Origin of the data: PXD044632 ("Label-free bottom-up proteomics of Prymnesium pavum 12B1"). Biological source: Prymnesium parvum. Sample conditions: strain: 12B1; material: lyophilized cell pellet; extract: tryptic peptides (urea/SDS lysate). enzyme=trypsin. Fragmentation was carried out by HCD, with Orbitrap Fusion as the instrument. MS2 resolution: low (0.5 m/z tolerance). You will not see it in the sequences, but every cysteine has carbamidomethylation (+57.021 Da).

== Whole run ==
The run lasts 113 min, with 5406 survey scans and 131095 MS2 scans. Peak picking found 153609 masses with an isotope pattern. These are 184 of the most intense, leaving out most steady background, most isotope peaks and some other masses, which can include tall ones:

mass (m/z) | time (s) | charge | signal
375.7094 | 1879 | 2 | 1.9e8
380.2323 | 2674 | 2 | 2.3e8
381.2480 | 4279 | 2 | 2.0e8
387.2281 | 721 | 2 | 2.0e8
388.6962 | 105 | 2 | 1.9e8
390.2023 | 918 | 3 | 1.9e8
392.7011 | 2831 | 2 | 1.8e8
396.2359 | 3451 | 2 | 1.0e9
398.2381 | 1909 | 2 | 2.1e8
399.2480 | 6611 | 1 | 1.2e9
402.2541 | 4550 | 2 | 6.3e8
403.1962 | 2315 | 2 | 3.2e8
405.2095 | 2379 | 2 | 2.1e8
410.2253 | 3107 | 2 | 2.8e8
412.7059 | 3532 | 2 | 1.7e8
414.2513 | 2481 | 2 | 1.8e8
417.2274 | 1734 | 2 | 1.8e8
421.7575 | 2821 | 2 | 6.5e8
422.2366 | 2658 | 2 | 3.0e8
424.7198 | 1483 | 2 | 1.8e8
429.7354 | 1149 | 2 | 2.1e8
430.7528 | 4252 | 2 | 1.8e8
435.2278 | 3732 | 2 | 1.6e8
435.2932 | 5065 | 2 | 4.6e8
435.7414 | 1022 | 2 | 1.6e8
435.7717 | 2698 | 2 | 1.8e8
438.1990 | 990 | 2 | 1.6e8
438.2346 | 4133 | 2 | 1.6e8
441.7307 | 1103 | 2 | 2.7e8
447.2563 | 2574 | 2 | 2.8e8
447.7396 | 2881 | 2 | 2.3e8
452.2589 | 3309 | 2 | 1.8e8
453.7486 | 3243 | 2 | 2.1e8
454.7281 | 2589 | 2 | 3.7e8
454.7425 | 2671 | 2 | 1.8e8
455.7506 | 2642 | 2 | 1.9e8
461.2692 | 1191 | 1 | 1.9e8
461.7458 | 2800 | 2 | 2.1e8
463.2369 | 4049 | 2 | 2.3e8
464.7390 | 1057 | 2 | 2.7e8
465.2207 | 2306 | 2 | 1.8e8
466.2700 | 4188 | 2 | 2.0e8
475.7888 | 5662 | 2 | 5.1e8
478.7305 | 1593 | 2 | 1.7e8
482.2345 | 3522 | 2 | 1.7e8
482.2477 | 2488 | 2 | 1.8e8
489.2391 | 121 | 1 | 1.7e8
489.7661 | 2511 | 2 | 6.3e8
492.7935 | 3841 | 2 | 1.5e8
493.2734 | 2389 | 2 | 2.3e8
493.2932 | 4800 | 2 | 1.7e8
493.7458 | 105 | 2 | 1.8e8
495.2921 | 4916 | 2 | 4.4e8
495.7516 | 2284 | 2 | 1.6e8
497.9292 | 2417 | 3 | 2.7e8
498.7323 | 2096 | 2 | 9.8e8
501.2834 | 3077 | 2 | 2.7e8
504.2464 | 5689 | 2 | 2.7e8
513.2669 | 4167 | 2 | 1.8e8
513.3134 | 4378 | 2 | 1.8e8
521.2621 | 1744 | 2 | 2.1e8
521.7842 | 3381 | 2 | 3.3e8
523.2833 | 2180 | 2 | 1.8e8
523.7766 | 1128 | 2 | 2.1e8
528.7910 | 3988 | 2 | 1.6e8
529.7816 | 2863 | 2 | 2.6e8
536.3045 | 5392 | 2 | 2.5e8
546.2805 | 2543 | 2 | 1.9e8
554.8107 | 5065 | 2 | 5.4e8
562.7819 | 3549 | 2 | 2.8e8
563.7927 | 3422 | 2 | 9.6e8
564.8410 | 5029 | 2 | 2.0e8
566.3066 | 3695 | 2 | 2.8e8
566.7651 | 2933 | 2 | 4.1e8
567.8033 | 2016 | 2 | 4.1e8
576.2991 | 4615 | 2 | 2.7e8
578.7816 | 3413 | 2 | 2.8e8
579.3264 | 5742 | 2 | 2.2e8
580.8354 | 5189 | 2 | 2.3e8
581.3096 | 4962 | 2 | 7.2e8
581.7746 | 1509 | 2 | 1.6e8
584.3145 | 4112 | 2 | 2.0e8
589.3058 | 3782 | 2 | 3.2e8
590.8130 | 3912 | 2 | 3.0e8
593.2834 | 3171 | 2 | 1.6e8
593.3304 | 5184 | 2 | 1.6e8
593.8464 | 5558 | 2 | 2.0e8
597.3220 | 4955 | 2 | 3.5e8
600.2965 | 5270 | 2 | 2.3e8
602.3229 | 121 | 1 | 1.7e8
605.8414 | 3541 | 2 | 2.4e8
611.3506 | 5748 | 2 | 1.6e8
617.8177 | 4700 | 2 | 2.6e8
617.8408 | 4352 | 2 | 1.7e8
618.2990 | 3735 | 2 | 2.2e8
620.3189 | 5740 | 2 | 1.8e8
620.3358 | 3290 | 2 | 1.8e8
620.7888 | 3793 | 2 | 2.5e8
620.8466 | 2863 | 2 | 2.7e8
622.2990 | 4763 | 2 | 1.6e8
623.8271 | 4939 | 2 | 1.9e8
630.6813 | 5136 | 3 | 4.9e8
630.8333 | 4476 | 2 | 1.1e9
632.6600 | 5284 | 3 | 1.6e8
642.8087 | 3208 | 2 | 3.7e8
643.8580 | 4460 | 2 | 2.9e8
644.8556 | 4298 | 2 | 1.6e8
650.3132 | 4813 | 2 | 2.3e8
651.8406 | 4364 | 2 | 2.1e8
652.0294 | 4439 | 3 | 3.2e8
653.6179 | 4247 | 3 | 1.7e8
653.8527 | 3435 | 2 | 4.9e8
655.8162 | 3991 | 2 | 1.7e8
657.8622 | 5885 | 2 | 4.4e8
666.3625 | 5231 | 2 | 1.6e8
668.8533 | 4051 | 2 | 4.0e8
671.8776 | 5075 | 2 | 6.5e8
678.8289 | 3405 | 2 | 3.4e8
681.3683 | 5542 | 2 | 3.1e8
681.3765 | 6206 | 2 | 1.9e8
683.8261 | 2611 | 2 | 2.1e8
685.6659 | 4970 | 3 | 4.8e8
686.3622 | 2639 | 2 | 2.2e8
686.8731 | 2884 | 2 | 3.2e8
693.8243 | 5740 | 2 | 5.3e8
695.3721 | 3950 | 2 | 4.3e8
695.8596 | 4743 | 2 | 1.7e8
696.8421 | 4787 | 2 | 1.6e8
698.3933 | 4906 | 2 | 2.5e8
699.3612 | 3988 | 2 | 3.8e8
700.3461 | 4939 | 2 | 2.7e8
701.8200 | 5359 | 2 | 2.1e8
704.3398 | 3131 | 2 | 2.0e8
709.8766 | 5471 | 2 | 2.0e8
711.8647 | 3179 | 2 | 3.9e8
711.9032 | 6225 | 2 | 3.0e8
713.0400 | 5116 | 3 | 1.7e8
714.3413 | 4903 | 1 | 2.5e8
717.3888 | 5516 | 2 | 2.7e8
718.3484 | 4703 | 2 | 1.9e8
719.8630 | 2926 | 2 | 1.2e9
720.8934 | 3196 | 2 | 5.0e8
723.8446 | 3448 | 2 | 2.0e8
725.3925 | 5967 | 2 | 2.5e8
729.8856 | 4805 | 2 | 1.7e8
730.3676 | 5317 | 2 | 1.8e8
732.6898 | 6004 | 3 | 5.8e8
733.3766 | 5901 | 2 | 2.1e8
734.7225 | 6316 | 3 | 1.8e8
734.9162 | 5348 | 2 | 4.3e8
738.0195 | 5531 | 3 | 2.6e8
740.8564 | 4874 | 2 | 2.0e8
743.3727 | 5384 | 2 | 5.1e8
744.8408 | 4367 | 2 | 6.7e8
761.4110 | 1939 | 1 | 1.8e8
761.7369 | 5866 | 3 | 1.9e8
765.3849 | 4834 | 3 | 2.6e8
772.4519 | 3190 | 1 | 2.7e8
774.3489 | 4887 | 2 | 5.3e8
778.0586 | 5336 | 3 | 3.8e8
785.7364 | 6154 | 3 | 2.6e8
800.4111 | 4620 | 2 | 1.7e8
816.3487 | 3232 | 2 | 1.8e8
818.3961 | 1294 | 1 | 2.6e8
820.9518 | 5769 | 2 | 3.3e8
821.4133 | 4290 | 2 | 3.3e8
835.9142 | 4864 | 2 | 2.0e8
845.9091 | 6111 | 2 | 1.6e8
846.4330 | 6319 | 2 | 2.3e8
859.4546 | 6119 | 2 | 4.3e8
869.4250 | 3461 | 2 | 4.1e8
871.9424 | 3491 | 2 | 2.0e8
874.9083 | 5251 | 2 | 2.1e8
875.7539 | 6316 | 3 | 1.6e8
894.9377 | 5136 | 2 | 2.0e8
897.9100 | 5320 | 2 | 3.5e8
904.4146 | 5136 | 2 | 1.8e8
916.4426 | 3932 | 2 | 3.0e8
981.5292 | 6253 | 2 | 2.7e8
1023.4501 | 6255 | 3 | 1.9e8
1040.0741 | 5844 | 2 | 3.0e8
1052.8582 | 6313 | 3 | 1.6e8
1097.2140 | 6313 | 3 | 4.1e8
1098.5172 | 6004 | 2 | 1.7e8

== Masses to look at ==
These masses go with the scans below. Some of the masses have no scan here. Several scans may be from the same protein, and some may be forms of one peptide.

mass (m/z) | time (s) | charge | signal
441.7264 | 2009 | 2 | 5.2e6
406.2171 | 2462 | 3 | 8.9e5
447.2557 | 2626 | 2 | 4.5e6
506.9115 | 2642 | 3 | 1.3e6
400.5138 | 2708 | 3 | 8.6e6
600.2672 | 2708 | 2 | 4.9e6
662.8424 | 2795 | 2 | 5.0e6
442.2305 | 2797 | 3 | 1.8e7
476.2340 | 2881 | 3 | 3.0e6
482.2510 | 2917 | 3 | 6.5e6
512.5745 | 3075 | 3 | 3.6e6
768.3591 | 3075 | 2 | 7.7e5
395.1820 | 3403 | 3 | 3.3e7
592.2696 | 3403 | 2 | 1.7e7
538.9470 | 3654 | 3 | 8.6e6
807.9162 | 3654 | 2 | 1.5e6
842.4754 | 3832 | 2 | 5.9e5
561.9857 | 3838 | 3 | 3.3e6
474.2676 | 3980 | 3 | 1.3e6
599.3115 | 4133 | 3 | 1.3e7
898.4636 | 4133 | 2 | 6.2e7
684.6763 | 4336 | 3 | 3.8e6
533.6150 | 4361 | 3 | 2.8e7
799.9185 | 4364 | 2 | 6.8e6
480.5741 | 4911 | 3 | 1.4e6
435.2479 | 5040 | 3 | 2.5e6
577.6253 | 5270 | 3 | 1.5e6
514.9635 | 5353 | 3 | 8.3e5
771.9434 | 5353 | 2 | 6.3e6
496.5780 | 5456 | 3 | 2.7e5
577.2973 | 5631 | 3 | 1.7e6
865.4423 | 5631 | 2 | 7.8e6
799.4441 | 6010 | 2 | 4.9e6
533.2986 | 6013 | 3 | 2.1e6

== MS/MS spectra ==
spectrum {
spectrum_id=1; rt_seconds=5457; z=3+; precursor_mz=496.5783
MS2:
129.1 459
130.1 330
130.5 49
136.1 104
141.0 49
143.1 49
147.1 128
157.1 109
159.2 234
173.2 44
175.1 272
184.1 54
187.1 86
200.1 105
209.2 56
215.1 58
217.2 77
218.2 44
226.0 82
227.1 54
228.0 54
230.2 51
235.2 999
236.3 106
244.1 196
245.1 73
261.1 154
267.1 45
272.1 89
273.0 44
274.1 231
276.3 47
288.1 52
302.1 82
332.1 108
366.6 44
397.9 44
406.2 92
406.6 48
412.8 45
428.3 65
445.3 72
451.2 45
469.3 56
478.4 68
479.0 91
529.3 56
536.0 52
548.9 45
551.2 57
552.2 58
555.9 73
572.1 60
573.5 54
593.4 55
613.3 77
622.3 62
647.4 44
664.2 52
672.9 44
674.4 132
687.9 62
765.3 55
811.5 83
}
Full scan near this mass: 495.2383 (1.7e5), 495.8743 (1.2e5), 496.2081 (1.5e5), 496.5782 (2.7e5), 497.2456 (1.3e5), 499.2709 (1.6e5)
First choice: DFDWLHTQLANK [near certain, 99%]
From: PX domain-containing protein (AB1Y20_012759, A0AB34IJD0)
Marked peaks:
y1 147.1
y2 261.1
y3 332.1
y4 445.3
y6 674.4
y7 811.5
y7++ 406.2
y9++ 555.9
y10++ 613.3
y1-H2O 129.1
y2-NH3 244.1
a2 235.2
imm(W) 159.2

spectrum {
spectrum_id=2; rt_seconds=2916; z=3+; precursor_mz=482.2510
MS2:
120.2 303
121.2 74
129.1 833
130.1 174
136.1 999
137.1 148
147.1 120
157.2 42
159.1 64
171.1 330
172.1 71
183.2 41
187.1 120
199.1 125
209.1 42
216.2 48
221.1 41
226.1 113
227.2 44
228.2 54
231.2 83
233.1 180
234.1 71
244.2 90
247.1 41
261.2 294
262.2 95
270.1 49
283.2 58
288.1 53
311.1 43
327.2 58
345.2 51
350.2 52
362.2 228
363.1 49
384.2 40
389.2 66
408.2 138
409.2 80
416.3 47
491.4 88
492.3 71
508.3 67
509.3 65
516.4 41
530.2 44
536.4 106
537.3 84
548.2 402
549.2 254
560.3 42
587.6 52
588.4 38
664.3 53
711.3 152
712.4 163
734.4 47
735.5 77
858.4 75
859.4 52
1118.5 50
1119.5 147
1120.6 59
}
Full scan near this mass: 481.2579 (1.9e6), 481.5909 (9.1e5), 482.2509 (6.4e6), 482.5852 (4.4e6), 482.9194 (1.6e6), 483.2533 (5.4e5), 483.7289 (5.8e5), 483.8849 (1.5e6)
First choice: VVKPYFYGETNK [near certain, 99%]
From: Vesicle-fusing ATPase (AB1Y20_005178, A0AB34J5U5)
Marked peaks:
y1 147.1
y2 261.2
y3 362.2
y4 491.4
y5 548.2
y6 711.3
y7 858.4
y9 1118.5
b2 199.1
b3 327.2
b6 734.4
y1-H2O 129.1
y2-NH3 244.2
y3-NH3 345.2
y5-H2O 530.2
a2 171.1
imm(F) 120.2
imm(Y) 136.1
y3 13C 363.1
y7 13C 859.4

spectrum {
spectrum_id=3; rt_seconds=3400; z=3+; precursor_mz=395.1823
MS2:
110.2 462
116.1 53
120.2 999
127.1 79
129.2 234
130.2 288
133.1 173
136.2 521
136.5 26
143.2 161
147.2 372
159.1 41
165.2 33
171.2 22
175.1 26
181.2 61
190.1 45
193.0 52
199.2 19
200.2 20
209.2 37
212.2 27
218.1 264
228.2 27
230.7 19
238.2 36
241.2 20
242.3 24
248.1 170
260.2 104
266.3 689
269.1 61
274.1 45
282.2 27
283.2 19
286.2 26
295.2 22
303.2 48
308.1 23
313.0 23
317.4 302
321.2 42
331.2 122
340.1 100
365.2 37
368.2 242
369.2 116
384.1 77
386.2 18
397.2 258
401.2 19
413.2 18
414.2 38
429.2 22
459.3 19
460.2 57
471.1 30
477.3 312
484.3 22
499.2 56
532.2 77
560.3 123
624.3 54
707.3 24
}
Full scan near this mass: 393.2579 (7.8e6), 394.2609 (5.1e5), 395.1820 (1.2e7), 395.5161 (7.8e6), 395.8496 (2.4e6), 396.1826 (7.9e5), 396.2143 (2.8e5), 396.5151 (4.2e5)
First choice: GAHMYFCGLK [near certain, 99%]
From: ferredoxin--NADP(+) reductase (AB1Y20_018307, A0AB34JQG2)
Marked peaks:
y1 147.2
y2 260.2
y3 317.4
y4 477.3
y5 624.3
b2 129.2
b3 266.3
b4 397.2
b5 560.3
b6 707.3
y1-NH3 130.2
y2-H2O 242.3
b3-H2O 248.1
a3 238.2
imm(H) 110.2
imm(F) 120.2
imm(Y) 136.2

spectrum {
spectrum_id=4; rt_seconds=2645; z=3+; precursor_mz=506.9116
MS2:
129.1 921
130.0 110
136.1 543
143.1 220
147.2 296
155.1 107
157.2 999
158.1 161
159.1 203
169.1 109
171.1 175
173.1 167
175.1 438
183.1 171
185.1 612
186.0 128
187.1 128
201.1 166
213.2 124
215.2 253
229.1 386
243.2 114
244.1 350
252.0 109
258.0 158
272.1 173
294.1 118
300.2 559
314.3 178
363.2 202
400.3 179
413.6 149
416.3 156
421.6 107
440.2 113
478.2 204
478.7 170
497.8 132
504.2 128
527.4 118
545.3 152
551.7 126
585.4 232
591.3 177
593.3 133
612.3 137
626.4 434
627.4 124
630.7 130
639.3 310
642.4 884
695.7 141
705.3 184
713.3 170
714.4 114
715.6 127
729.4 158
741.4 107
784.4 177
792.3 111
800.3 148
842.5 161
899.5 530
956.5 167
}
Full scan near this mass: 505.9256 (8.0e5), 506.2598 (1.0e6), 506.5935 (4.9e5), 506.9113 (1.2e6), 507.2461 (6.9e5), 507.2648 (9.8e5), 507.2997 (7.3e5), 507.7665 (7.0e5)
First choice: AGLSAYNHNLDTSR [near certain, 99%]
From: biotin synthase (AB1Y20_019768, A0AB34JWV1)
Marked peaks:
y1 175.1
y3 363.2
y4 478.2
y5 591.3
y6 705.3
y7 842.5
y8 956.5
y8++ 478.7
y11++ 639.3
y12++ 695.7
b2 129.1
b5 400.3
y1-H2O 157.2
b6-H2O 545.3
imm(Y) 136.1

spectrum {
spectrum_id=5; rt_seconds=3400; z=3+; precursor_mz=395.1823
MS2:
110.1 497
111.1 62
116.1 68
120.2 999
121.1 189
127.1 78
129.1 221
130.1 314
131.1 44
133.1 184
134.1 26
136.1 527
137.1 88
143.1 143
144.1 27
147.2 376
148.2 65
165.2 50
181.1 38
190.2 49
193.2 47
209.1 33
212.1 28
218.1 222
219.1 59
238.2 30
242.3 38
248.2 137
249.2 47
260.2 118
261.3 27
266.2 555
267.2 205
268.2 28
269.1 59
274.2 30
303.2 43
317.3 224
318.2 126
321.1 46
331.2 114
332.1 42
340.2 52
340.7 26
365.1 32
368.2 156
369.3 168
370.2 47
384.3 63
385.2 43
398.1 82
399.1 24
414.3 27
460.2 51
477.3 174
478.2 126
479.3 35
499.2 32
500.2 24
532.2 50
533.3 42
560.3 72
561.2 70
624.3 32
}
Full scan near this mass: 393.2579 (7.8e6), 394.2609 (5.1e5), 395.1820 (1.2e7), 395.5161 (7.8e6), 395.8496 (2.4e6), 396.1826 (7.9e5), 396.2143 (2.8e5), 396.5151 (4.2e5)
The same precursor as scan 3 and at about the same time. Recurring here: scan 3's b2, b3, b5, y1, y2, y3, y4 and y5.
First choice: GAHMYFCGLK [near certain, 99%]
From: ferredoxin--NADP(+) reductase (AB1Y20_018307, A0AB34JQG2)
Marked peaks:
y1 147.2
y2 260.2
y3 317.3
y4 477.3
y5 624.3
b2 129.1
b3 266.2
b5 560.3
y1-NH3 130.1
y2-H2O 242.3
b3-H2O 248.2
a3 238.2
a4 369.3
imm(H) 110.1
imm(F) 120.2
imm(Y) 136.1

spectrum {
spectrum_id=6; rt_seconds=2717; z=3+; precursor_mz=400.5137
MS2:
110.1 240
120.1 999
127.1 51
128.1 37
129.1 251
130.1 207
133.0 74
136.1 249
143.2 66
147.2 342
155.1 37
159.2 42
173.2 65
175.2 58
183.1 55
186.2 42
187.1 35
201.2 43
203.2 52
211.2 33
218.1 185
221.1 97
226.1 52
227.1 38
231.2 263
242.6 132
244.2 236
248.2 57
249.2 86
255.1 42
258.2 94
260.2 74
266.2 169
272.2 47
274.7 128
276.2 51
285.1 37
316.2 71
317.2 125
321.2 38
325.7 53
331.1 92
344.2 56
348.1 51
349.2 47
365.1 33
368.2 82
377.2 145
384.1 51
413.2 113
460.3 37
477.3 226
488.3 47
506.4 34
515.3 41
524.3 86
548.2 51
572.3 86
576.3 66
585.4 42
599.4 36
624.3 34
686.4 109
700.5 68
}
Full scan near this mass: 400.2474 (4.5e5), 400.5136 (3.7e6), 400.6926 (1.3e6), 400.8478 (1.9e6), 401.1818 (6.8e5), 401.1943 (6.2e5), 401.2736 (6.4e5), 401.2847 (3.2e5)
Relative to scan 3, the neutral mass is about 15.99 Da heavier. Recurring here: that scan's b2, b3, y1, y2, y3, y4 and y5. Shifted by that mass: scan 3's b4 to 413.2, b5 to 576.3.
First choice: GAHM[+15.9949]YFCGLK [near certain, 99%]
From: ferredoxin--NADP(+) reductase (AB1Y20_018307, A0AB34JQG2)
Marked peaks:
y1 147.2
y2 260.2
y3 317.2
y4 477.3
y5 624.3
b2 129.1
b3 266.2
b4 413.2
b5 576.3
y4-NH3 460.3
b3-H2O 248.2
imm(H) 110.1
imm(F) 120.1
imm(Y) 136.1

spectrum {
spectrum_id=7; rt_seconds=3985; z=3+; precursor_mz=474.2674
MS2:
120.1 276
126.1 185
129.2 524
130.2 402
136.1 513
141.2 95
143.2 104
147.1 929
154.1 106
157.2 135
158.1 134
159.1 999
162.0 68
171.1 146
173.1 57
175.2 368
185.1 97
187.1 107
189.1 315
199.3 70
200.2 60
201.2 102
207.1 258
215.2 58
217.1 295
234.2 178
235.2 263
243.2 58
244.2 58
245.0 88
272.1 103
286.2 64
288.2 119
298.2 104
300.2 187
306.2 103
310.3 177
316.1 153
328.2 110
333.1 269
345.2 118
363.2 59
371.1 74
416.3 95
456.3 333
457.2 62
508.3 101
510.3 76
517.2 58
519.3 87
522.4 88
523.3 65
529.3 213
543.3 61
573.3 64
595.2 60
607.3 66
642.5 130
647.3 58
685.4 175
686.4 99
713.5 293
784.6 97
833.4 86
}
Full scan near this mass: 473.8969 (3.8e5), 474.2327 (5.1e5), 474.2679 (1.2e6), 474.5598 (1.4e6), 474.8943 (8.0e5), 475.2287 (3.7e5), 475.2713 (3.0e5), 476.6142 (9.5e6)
First choice: no peptide assigned

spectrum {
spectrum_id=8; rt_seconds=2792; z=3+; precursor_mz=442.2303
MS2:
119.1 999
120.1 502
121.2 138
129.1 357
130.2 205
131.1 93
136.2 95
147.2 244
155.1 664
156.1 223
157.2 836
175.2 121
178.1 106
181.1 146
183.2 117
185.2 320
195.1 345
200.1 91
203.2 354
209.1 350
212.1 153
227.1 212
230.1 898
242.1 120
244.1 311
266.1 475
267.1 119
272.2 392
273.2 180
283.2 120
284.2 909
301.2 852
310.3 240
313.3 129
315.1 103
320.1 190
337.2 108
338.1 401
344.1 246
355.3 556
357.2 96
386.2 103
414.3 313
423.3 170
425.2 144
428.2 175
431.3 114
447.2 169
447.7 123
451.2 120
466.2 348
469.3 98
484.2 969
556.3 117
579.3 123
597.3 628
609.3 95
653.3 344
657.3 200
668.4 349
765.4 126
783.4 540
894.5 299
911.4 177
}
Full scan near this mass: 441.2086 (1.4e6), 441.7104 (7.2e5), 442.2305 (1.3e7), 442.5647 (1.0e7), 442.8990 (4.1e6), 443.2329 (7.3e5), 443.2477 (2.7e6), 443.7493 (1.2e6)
First choice: TQALQDAIEAHK [near certain, 99%]
From: Thioredoxin domain-containing protein (AB1Y20_008236, A0AB34IWA8)
Marked peaks:
y1 147.2
y2 284.2
y3 355.3
y3++ 178.1
y4 484.2
y5 597.3
y6 668.4
y7 783.4
y8 911.4
b2 230.1
b3 301.2
b4 414.3
b6 657.3
y1-H2O 129.1
y2-H2O 266.1
y3-H2O 337.2
y5-H2O 579.3
y7-H2O 765.4
y8-NH3 894.5
b2-H2O 212.1
b3-H2O 283.2
b6-H2O++ 320.1
a4 386.2

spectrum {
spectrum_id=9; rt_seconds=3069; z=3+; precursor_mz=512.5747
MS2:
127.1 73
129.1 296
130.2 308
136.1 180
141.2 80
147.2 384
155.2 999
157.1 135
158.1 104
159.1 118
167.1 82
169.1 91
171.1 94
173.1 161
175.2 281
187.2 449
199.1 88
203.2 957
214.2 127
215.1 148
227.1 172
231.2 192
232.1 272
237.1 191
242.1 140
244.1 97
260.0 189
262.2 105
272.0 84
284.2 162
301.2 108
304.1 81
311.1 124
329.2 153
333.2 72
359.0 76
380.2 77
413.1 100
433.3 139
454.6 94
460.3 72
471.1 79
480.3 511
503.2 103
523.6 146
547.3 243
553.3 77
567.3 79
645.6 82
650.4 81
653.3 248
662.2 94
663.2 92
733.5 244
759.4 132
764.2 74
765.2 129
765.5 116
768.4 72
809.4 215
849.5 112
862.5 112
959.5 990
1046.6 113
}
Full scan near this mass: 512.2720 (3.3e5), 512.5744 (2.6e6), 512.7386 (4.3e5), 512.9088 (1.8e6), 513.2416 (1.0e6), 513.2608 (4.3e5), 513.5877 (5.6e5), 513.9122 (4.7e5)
First choice: VMGDSSPEADKLMR [near certain, 99%]
From: Thioredoxin domain-containing protein (AB1Y20_008236, A0AB34IWA8)
Marked peaks:
y1 175.2
y4 547.3
y6 733.5
y7 862.5
y8 959.5
y8++ 480.3
y9 1046.6
y10++ 567.3
y12++ 653.3
b2 231.2
y8-H2O++ 471.1
a2 203.2

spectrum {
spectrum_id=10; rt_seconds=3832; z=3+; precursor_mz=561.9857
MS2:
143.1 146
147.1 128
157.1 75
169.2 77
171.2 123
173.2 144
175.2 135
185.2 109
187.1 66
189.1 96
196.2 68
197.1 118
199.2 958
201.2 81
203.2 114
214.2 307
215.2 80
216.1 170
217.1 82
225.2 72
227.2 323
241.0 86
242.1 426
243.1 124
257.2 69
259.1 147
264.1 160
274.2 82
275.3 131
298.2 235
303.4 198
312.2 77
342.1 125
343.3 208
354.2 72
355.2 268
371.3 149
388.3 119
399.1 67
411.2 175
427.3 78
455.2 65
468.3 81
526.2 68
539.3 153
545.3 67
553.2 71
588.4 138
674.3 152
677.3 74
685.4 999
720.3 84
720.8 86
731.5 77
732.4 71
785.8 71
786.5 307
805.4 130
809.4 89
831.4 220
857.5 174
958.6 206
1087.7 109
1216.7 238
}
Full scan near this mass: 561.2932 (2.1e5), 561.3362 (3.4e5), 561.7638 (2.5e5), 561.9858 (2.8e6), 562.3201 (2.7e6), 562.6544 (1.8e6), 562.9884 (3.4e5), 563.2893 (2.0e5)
First choice: ILQIEETATPAEIKK [near certain, 99%]
From: J domain-containing protein (AB1Y20_017346, A0AB34JP33)
Marked peaks:
y1 147.1
y2 275.3
y3 388.3
y4++ 259.1
y5 588.4
y6 685.4
y6++ 343.3
y7 786.5
y8 857.5
y9 958.6
y10 1087.7
y11 1216.7
y14++ 785.8
b2 227.2
b3 355.2
b4 468.3
y2-H2O 257.2
y3-NH3 371.3
b7-H2O 809.4
a2 199.2

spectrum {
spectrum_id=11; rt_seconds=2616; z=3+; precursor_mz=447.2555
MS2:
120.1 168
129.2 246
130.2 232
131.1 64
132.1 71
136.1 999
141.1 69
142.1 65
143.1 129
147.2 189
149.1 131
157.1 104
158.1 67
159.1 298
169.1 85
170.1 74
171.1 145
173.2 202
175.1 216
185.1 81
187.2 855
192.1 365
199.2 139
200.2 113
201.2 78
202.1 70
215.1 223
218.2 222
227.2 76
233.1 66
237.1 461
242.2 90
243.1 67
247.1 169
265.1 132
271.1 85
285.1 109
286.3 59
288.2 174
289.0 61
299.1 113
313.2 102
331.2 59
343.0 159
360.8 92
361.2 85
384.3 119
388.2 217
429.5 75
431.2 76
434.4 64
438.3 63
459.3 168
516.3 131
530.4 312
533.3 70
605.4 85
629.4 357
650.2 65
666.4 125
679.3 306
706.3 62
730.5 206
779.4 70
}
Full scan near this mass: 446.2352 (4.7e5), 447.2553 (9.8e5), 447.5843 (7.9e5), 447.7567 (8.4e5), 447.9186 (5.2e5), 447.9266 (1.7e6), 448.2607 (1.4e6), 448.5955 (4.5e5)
First choice: unassigned

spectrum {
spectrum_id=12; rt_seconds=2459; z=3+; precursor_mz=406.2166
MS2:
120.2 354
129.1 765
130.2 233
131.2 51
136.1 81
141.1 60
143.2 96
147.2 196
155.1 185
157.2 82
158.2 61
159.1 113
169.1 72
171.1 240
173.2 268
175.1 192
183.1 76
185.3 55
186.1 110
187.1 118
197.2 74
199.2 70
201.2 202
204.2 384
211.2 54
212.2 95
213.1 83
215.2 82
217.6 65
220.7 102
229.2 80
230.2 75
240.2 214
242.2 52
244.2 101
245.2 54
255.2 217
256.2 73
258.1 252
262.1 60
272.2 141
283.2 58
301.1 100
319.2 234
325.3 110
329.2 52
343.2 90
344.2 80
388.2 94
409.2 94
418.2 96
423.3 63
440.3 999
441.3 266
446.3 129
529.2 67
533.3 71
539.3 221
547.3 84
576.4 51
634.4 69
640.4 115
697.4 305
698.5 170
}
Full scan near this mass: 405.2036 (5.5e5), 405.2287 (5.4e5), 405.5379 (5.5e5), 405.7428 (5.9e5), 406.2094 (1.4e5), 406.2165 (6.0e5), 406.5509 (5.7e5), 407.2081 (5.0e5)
First choice: EAIKDIEVDGK [near certain, 99%]
From: Dynein axonemal light chain 1 (AB1Y20_002842, A0AB34JAP1)
Marked peaks:
y1 147.2
y2 204.2
y3 319.2
y4 418.2
y5 547.3
y7++ 388.2
b2 201.2
y1-H2O 129.1
y2-H2O 186.1
y2-NH3 187.1
b2-H2O 183.1
a2 173.2

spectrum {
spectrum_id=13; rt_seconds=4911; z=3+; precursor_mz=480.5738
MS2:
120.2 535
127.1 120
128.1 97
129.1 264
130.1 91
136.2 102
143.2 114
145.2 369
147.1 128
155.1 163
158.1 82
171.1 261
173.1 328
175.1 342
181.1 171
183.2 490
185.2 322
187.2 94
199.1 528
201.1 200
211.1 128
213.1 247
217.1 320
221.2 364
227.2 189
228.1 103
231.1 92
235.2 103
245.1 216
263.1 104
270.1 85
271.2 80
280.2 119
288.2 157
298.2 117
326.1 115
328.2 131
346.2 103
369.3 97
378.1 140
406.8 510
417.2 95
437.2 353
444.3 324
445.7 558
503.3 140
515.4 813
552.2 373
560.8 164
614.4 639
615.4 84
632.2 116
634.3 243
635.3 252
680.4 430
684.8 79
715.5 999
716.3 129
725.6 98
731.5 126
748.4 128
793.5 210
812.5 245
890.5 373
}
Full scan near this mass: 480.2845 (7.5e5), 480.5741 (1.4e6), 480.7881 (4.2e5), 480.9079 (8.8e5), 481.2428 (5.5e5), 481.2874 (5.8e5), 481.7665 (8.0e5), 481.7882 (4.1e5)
First choice: ATFDDPLKDYVR [near certain, 99%]
From: PX domain-containing protein (AB1Y20_012759, A0AB34IJD0)
Marked peaks:
y1 175.1
y3 437.2
y4 552.2
y5 680.4
y6 793.5
y7 890.5
y7++ 445.7
y8++ 503.3
y9++ 560.8
y10++ 634.3
y11++ 684.8
b2 173.1
y1-NH3 158.1
b2-H2O 155.1
b4-H2O 417.2
a2 145.2
imm(F) 120.2
imm(Y) 136.2

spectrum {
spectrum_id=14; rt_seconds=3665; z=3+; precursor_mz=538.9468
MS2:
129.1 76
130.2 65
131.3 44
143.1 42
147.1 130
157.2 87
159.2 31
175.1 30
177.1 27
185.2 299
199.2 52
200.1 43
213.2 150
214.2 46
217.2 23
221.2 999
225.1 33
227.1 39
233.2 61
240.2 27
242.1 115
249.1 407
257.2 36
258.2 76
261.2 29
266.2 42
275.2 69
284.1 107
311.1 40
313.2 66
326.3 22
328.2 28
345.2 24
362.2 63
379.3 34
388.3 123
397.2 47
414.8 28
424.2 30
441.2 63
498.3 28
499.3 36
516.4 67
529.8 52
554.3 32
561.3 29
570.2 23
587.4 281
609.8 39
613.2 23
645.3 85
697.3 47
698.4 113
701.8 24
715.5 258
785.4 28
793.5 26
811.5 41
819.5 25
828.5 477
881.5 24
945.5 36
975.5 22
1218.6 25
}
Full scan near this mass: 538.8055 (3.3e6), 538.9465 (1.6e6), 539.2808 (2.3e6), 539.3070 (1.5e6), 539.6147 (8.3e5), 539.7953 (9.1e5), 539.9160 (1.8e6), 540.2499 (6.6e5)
First choice: VLLAGDTCQM[+15.9949]IIHK [near certain, 99%]
From: DUF6815 domain-containing protein (AB1Y20_002247, A0AB34J8L2)
Marked peaks:
y1 147.1
y2 284.1
y6 785.4
y7 945.5
y9+++ 388.3
y11++ 645.3
y12++ 701.8
b2 213.2
b3 326.3
y1-H2O 129.1
y2-H2O 266.2
a2 185.2

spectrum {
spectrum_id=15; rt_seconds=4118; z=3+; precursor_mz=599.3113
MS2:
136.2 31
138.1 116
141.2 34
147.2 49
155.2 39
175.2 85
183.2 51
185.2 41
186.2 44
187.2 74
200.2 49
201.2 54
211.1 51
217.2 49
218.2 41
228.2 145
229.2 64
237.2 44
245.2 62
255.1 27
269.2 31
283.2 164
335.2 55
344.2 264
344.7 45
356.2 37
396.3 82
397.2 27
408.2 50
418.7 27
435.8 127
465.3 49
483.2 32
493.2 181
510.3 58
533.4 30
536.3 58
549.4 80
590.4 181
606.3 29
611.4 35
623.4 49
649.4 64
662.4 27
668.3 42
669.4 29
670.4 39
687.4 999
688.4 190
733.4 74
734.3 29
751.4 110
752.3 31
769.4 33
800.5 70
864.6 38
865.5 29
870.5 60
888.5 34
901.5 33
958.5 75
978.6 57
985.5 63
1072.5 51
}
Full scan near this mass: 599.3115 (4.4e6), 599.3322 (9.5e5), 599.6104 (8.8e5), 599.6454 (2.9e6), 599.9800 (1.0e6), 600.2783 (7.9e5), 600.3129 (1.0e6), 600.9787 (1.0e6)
First choice: INPGQLSQGTLPGTQER [near certain, 99%]
From: DUF6815 domain-containing protein (AB1Y20_002247, A0AB34J8L2)
Marked peaks:
y1 175.2
y4 533.4
y5 590.4
y6 687.4
y6++ 344.2
y7 800.5
y8 901.5
y9 958.5
b2 228.2
b5 510.3
b6 623.4
y6-NH3 670.4
b2-NH3 211.1
b5-NH3 493.2
b6-NH3 606.3
b10-H2O 978.6
a2 200.2
y6 13C 688.4

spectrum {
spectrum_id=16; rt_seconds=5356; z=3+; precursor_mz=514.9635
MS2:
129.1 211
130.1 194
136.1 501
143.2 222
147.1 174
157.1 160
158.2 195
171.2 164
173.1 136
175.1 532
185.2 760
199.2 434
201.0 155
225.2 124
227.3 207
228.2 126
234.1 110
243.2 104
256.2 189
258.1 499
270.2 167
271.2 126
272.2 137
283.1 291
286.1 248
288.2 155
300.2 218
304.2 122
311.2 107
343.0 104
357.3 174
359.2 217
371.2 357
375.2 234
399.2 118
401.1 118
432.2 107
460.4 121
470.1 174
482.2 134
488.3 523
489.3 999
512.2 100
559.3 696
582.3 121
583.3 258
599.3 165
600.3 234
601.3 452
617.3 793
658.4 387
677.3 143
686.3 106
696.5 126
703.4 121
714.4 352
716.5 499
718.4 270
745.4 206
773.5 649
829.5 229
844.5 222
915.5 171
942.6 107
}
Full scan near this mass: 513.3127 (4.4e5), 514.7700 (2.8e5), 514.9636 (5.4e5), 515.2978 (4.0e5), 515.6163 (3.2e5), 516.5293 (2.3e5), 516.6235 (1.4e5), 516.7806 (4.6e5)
First choice: ILSDTALLVQGGSLR [near certain, 99%]
From: Uncharacterized protein (AB1Y20_002529, A0AB34JAW2)
Marked peaks:
y1 175.1
y2 288.2
y3 375.2
y4 432.2
y5 489.3
y6 617.3
y7 716.5
y8 829.5
y9 942.6
b2 227.3
b6 601.3
b7 714.4
y1-H2O 157.1
y2-H2O 270.2
y6-NH3 600.3
b5-H2O 512.2
b6-H2O 583.3
a2 199.2

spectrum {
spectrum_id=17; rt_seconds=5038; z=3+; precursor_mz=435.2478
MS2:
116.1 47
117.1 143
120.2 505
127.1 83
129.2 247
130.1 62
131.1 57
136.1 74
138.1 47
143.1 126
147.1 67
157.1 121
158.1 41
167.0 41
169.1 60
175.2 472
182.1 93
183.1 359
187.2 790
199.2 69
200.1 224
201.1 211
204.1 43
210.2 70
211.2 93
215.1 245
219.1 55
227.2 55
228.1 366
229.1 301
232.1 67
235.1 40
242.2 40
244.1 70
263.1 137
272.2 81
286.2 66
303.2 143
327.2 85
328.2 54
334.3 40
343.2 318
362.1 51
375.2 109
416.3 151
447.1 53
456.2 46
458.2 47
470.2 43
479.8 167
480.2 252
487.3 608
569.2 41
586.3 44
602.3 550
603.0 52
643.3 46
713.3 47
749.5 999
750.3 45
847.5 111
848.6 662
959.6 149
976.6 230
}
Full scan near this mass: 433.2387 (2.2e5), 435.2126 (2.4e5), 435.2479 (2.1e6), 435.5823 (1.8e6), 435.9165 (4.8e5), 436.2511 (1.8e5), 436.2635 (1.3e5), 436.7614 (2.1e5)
First choice: IDVQVFDALKR [near certain, 99%]
From: Probable threonine--tRNA ligase, cytoplasmic (AB1Y20_004623, A0AB34IZL9)
Marked peaks:
y1 175.2
y2 303.2
y3 416.3
y4 487.3
y5 602.3
y6 749.5
y6++ 375.2
y7 848.6
y8 976.6
b4 456.2
y1-H2O 157.1
y2-NH3 286.2
y8-NH3 959.6
y8-H2O++ 479.8
b2-H2O 211.2
imm(F) 120.2
y6 13C 750.3

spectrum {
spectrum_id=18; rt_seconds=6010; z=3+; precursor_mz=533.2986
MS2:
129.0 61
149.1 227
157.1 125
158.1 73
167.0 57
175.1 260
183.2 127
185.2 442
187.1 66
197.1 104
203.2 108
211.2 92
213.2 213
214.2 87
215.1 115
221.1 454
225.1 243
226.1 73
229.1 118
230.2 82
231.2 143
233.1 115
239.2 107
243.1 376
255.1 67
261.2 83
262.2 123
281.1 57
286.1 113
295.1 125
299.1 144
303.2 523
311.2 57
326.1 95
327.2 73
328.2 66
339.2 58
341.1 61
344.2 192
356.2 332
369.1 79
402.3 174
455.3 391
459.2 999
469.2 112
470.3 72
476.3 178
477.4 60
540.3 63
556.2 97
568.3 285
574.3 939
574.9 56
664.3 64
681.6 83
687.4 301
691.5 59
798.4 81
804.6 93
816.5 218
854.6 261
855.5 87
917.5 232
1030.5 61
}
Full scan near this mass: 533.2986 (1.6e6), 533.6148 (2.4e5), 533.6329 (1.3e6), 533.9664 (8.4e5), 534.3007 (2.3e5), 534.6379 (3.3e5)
First choice: VINQILTEIDGVGAR [near certain, 99%]
From: Vesicle-fusing ATPase (AB1Y20_005178, A0AB34J5U5)
Marked peaks:
y1 175.1
y3 303.2
y4 402.3
y5 459.2
y6 574.3
y7 687.4
y7++ 344.2
y8 816.5
y9 917.5
y10 1030.5
b2 213.2
b4 455.3
b5 568.3
y1-H2O 157.1
y2-NH3 229.1
y3-NH3 286.1
y6-H2O 556.2
y8-H2O 798.4
b6-NH3 664.3
a2 185.2

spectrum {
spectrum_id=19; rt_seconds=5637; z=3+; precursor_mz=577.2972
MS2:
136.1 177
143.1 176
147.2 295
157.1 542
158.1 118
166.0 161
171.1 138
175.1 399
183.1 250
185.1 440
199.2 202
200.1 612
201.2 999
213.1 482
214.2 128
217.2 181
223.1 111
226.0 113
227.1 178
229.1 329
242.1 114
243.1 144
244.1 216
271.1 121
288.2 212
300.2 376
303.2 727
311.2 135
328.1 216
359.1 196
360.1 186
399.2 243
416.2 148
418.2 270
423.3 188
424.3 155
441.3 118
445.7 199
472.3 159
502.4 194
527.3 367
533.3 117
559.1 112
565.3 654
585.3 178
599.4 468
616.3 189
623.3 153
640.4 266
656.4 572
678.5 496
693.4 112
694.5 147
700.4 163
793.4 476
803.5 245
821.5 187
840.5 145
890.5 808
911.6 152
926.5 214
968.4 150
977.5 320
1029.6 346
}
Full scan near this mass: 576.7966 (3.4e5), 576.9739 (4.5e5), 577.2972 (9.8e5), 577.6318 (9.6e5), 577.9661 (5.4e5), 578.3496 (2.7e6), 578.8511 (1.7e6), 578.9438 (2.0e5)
First choice: AQAQQILSPDIFDGAR [near certain, 99%]
From: Mitochondrial import receptor subunit TOM40 (AB1Y20_011038, A0AB34INE8)
Marked peaks:
y1 175.1
y3 303.2
y4 418.2
y5 565.3
y6 678.5
y7 793.4
y8 890.5
y8++ 445.7
y9 977.5
b2 200.1
b3 271.1
b4 399.2
b5 527.3
b6 640.4
b8 840.5
y1-H2O 157.1
y2-NH3 229.1
b2-NH3 183.1
b6-NH3 623.3
a3 243.1

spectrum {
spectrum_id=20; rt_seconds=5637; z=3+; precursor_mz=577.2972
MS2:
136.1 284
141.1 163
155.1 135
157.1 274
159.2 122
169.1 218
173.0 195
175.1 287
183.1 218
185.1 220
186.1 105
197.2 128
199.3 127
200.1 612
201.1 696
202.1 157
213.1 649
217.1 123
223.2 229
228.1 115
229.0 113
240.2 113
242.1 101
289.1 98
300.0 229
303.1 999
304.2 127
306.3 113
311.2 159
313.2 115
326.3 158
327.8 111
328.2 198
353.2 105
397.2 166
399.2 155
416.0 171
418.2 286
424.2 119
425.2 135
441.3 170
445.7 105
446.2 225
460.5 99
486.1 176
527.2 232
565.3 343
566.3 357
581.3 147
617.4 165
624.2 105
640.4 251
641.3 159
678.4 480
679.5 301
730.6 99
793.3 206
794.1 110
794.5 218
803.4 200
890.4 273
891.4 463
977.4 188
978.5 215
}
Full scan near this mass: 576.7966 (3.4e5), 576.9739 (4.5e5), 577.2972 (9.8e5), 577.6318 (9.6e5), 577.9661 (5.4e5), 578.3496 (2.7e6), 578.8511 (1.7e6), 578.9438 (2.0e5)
Same precursor as scan 19 and at about the same time. Shared peaks include scan 19's y3, y4, y5, y6, y7, y8, y8++ and y9.
First choice: AQAQQILSPDIFDGAR [near certain, 99%]
From: Mitochondrial import receptor subunit TOM40 (AB1Y20_011038, A0AB34INE8)
Marked peaks:
y1 175.1
y3 303.1
y4 418.2
y5 565.3
y6 678.4
y7 793.3
y7++ 397.2
y8 890.4
y8++ 445.7
y9 977.4
y13++ 730.6
b2 200.1
b4 399.2
b5 527.2
b6 640.4
y1-H2O 157.1
y2-H2O 228.1
b2-NH3 183.1
y7 13C 794.1

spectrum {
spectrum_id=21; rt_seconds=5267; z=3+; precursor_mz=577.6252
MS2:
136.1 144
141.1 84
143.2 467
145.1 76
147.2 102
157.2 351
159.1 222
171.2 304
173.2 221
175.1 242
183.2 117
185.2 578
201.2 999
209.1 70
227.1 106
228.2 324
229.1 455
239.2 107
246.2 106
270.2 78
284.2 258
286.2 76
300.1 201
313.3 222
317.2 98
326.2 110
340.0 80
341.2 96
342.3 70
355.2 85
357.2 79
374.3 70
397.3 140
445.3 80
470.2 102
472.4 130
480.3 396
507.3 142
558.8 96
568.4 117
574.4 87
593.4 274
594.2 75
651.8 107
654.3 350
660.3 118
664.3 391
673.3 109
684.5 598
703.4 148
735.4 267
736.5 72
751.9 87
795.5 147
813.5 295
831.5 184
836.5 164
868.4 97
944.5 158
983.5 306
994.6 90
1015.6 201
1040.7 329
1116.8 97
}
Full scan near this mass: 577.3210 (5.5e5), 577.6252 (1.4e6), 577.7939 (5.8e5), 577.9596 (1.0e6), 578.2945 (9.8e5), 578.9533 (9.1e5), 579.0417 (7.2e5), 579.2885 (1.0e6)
First choice: DLAEWTALQEEAAKR [near certain, 99%]
From: Probable threonine--tRNA ligase, cytoplasmic (AB1Y20_004623, A0AB34IZL9)
Marked peaks:
y1 175.1
y3 374.3
y4 445.3
y5 574.4
y6 703.4
y7 831.5
y8 944.5
y9 1015.6
y10++ 558.8
y11++ 651.8
y13++ 751.9
b2 229.1
b3 300.1
y1-H2O 157.2
y2-NH3 286.2
y3-NH3 357.2
y7-H2O 813.5
a2 201.2
imm(W) 159.1

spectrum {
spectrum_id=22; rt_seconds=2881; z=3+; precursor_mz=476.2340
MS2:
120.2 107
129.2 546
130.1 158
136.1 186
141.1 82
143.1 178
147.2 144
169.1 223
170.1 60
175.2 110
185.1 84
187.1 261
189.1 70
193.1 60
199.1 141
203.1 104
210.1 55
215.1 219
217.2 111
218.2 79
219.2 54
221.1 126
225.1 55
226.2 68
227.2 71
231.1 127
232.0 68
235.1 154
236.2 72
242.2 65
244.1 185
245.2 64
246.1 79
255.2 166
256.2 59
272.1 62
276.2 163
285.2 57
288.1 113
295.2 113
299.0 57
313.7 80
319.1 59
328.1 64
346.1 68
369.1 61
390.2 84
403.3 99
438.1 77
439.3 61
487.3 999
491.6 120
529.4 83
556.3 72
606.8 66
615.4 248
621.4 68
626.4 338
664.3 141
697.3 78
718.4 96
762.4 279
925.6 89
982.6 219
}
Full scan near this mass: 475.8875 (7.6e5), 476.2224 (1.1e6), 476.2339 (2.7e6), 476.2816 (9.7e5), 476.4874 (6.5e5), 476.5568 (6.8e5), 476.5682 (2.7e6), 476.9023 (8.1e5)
First choice: VDTEGYFKPASGR [near certain, 99%]
From: GST N-terminal domain-containing protein (AB1Y20_001220, A0AB34K7J5)
Marked peaks:
y1 175.2
y3 319.1
y4 390.2
y5 487.3
y5++ 244.1
y6 615.4
y7 762.4
y7+++ 255.2
y8 925.6
y9 982.6
y10++ 556.3
y11++ 606.8
y12++ 664.3
b2 215.1
b12++ 626.4
a2 187.1
a3 288.1
imm(F) 120.2
imm(Y) 136.1

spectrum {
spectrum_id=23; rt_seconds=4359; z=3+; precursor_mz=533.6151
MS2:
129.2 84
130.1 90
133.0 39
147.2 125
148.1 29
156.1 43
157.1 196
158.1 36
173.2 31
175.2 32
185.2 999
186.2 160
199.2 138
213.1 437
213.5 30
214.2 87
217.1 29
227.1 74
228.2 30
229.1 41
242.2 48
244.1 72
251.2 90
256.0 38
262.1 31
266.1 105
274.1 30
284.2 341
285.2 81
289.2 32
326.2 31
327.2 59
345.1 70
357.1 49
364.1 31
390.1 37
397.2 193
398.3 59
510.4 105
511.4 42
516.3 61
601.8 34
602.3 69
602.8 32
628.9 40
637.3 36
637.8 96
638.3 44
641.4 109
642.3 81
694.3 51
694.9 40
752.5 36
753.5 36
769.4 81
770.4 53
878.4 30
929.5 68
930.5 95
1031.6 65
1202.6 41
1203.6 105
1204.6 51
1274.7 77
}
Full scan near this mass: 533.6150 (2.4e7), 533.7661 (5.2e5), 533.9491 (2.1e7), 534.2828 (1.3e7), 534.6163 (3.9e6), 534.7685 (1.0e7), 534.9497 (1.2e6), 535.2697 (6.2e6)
Compared with scan 14, this peptide measures about 16.00 Da lighter. Shared peaks include that scan's b2, b3, y1 and y2. Moved by the same mass, divided by the ion's charge: scan 14's y6 to 769.4, y7 to 929.5, y11++ to 637.3.
First choice: VLLAGDTCQMIIHK [near certain, 99%]
From: DUF6815 domain-containing protein (AB1Y20_002247, A0AB34J8L2)
Marked peaks:
y1 147.2
y2 284.2
y4 510.4
y5 641.4
y6 769.4
y7 929.5
y11++ 637.3
b2 213.1
b3 326.2
y1-H2O 129.2
y1-NH3 130.1
y2-H2O 266.1
y6-NH3 752.5
a2 185.2
a9 930.5
y3++ or b4++ 199.2
y3 or b4 397.2
y4 13C 511.4
y6 13C 770.4

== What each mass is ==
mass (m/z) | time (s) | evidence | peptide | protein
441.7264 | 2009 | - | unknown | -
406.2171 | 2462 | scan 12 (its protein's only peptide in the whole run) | EAIKDIEVDGK | Dynein axonemal light chain 1 (A0AB34JAP1) (rests on one peptide)
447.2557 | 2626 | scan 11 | unknown | -
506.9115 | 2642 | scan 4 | AGLSAYNHNLDTSR | biotin synthase (A0AB34JWV1)
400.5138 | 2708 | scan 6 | GAHM[+15.9949]YFCGLK | ferredoxin--NADP(+) reductase (A0AB34JQG2)
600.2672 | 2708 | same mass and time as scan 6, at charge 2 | GAHM[+15.9949]YFCGLK | ferredoxin--NADP(+) reductase (A0AB34JQG2)
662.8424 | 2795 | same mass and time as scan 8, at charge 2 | TQALQDAIEAHK | Thioredoxin domain-containing protein (A0AB34IWA8)
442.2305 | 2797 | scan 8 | TQALQDAIEAHK | Thioredoxin domain-containing protein (A0AB34IWA8)
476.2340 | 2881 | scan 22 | VDTEGYFKPASGR | GST N-terminal domain-containing protein (A0AB34K7J5)
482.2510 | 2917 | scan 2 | VVKPYFYGETNK | Vesicle-fusing ATPase (A0AB34J5U5)
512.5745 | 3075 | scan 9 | VMGDSSPEADKLMR | Thioredoxin domain-containing protein (A0AB34IWA8)
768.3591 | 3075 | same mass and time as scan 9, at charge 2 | VMGDSSPEADKLMR | Thioredoxin domain-containing protein (A0AB34IWA8)
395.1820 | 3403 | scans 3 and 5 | GAHMYFCGLK | ferredoxin--NADP(+) reductase (A0AB34JQG2)
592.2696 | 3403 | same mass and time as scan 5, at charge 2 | GAHMYFCGLK | ferredoxin--NADP(+) reductase (A0AB34JQG2)
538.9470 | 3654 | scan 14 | VLLAGDTCQM[+15.9949]IIHK | DUF6815 domain-containing protein (A0AB34J8L2)
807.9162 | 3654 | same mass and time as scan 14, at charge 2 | VLLAGDTCQM[+15.9949]IIHK | DUF6815 domain-containing protein (A0AB34J8L2)
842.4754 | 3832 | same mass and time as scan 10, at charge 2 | ILQIEETATPAEIKK | J domain-containing protein (A0AB34JP33)
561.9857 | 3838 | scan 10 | ILQIEETATPAEIKK | J domain-containing protein (A0AB34JP33)
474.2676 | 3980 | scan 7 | unknown | -
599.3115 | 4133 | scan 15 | INPGQLSQGTLPGTQER | DUF6815 domain-containing protein (A0AB34J8L2)
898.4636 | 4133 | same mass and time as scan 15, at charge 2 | INPGQLSQGTLPGTQER | DUF6815 domain-containing protein (A0AB34J8L2)
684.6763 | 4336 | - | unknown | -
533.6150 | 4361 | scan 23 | VLLAGDTCQMIIHK | DUF6815 domain-containing protein (A0AB34J8L2)
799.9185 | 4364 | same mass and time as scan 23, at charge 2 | VLLAGDTCQMIIHK | DUF6815 domain-containing protein (A0AB34J8L2)
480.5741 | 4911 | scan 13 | ATFDDPLKDYVR | PX domain-containing protein (A0AB34IJD0)
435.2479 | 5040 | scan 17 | IDVQVFDALKR | Probable threonine--tRNA ligase, cytoplasmic (A0AB34IZL9)
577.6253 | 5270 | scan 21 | DLAEWTALQEEAAKR | Probable threonine--tRNA ligase, cytoplasmic (A0AB34IZL9)
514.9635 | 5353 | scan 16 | ILSDTALLVQGGSLR | Uncharacterized protein (A0AB34JAW2)
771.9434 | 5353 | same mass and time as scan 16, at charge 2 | ILSDTALLVQGGSLR | Uncharacterized protein (A0AB34JAW2)
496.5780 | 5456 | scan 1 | DFDWLHTQLANK | PX domain-containing protein (A0AB34IJD0)
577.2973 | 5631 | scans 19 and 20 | AQAQQILSPDIFDGAR | Mitochondrial import receptor subunit TOM40 (A0AB34INE8)
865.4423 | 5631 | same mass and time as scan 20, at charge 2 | AQAQQILSPDIFDGAR | Mitochondrial import receptor subunit TOM40 (A0AB34INE8)
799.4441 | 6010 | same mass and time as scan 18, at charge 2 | VINQILTEIDGVGAR | Vesicle-fusing ATPase (A0AB34J5U5)
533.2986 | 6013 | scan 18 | VINQILTEIDGVGAR | Vesicle-fusing ATPase (A0AB34J5U5)

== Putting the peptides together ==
- Scans 1 and 13: 2 peptides of PX domain-containing protein (AB1Y20_012759, A0AB34IJD0). These scans cover residues 152-163 and 368-379 of its 507 residues.
- Scans 2 and 18: 2 peptides of Vesicle-fusing ATPase (AB1Y20_005178, A0AB34J5U5). These scans cover residues 218-229 and 690-704 of its 888 residues.
- Scans 8 and 9: 2 peptides of Thioredoxin domain-containing protein (AB1Y20_008236, A0AB34IWA8). These scans cover residues 107-120 and 147-158 of its 158 residues.
- Scans 14, 15 and 23: 2 peptides of DUF6815 domain-containing protein (AB1Y20_002247, A0AB34J8L2). These scans cover residues 147-163 and 335-348 of its 479 residues.
- Scans 17 and 21: 2 peptides of Probable threonine--tRNA ligase, cytoplasmic (AB1Y20_004623, A0AB34IZL9). These scans cover residues 345-359 and 586-596 of its 762 residues.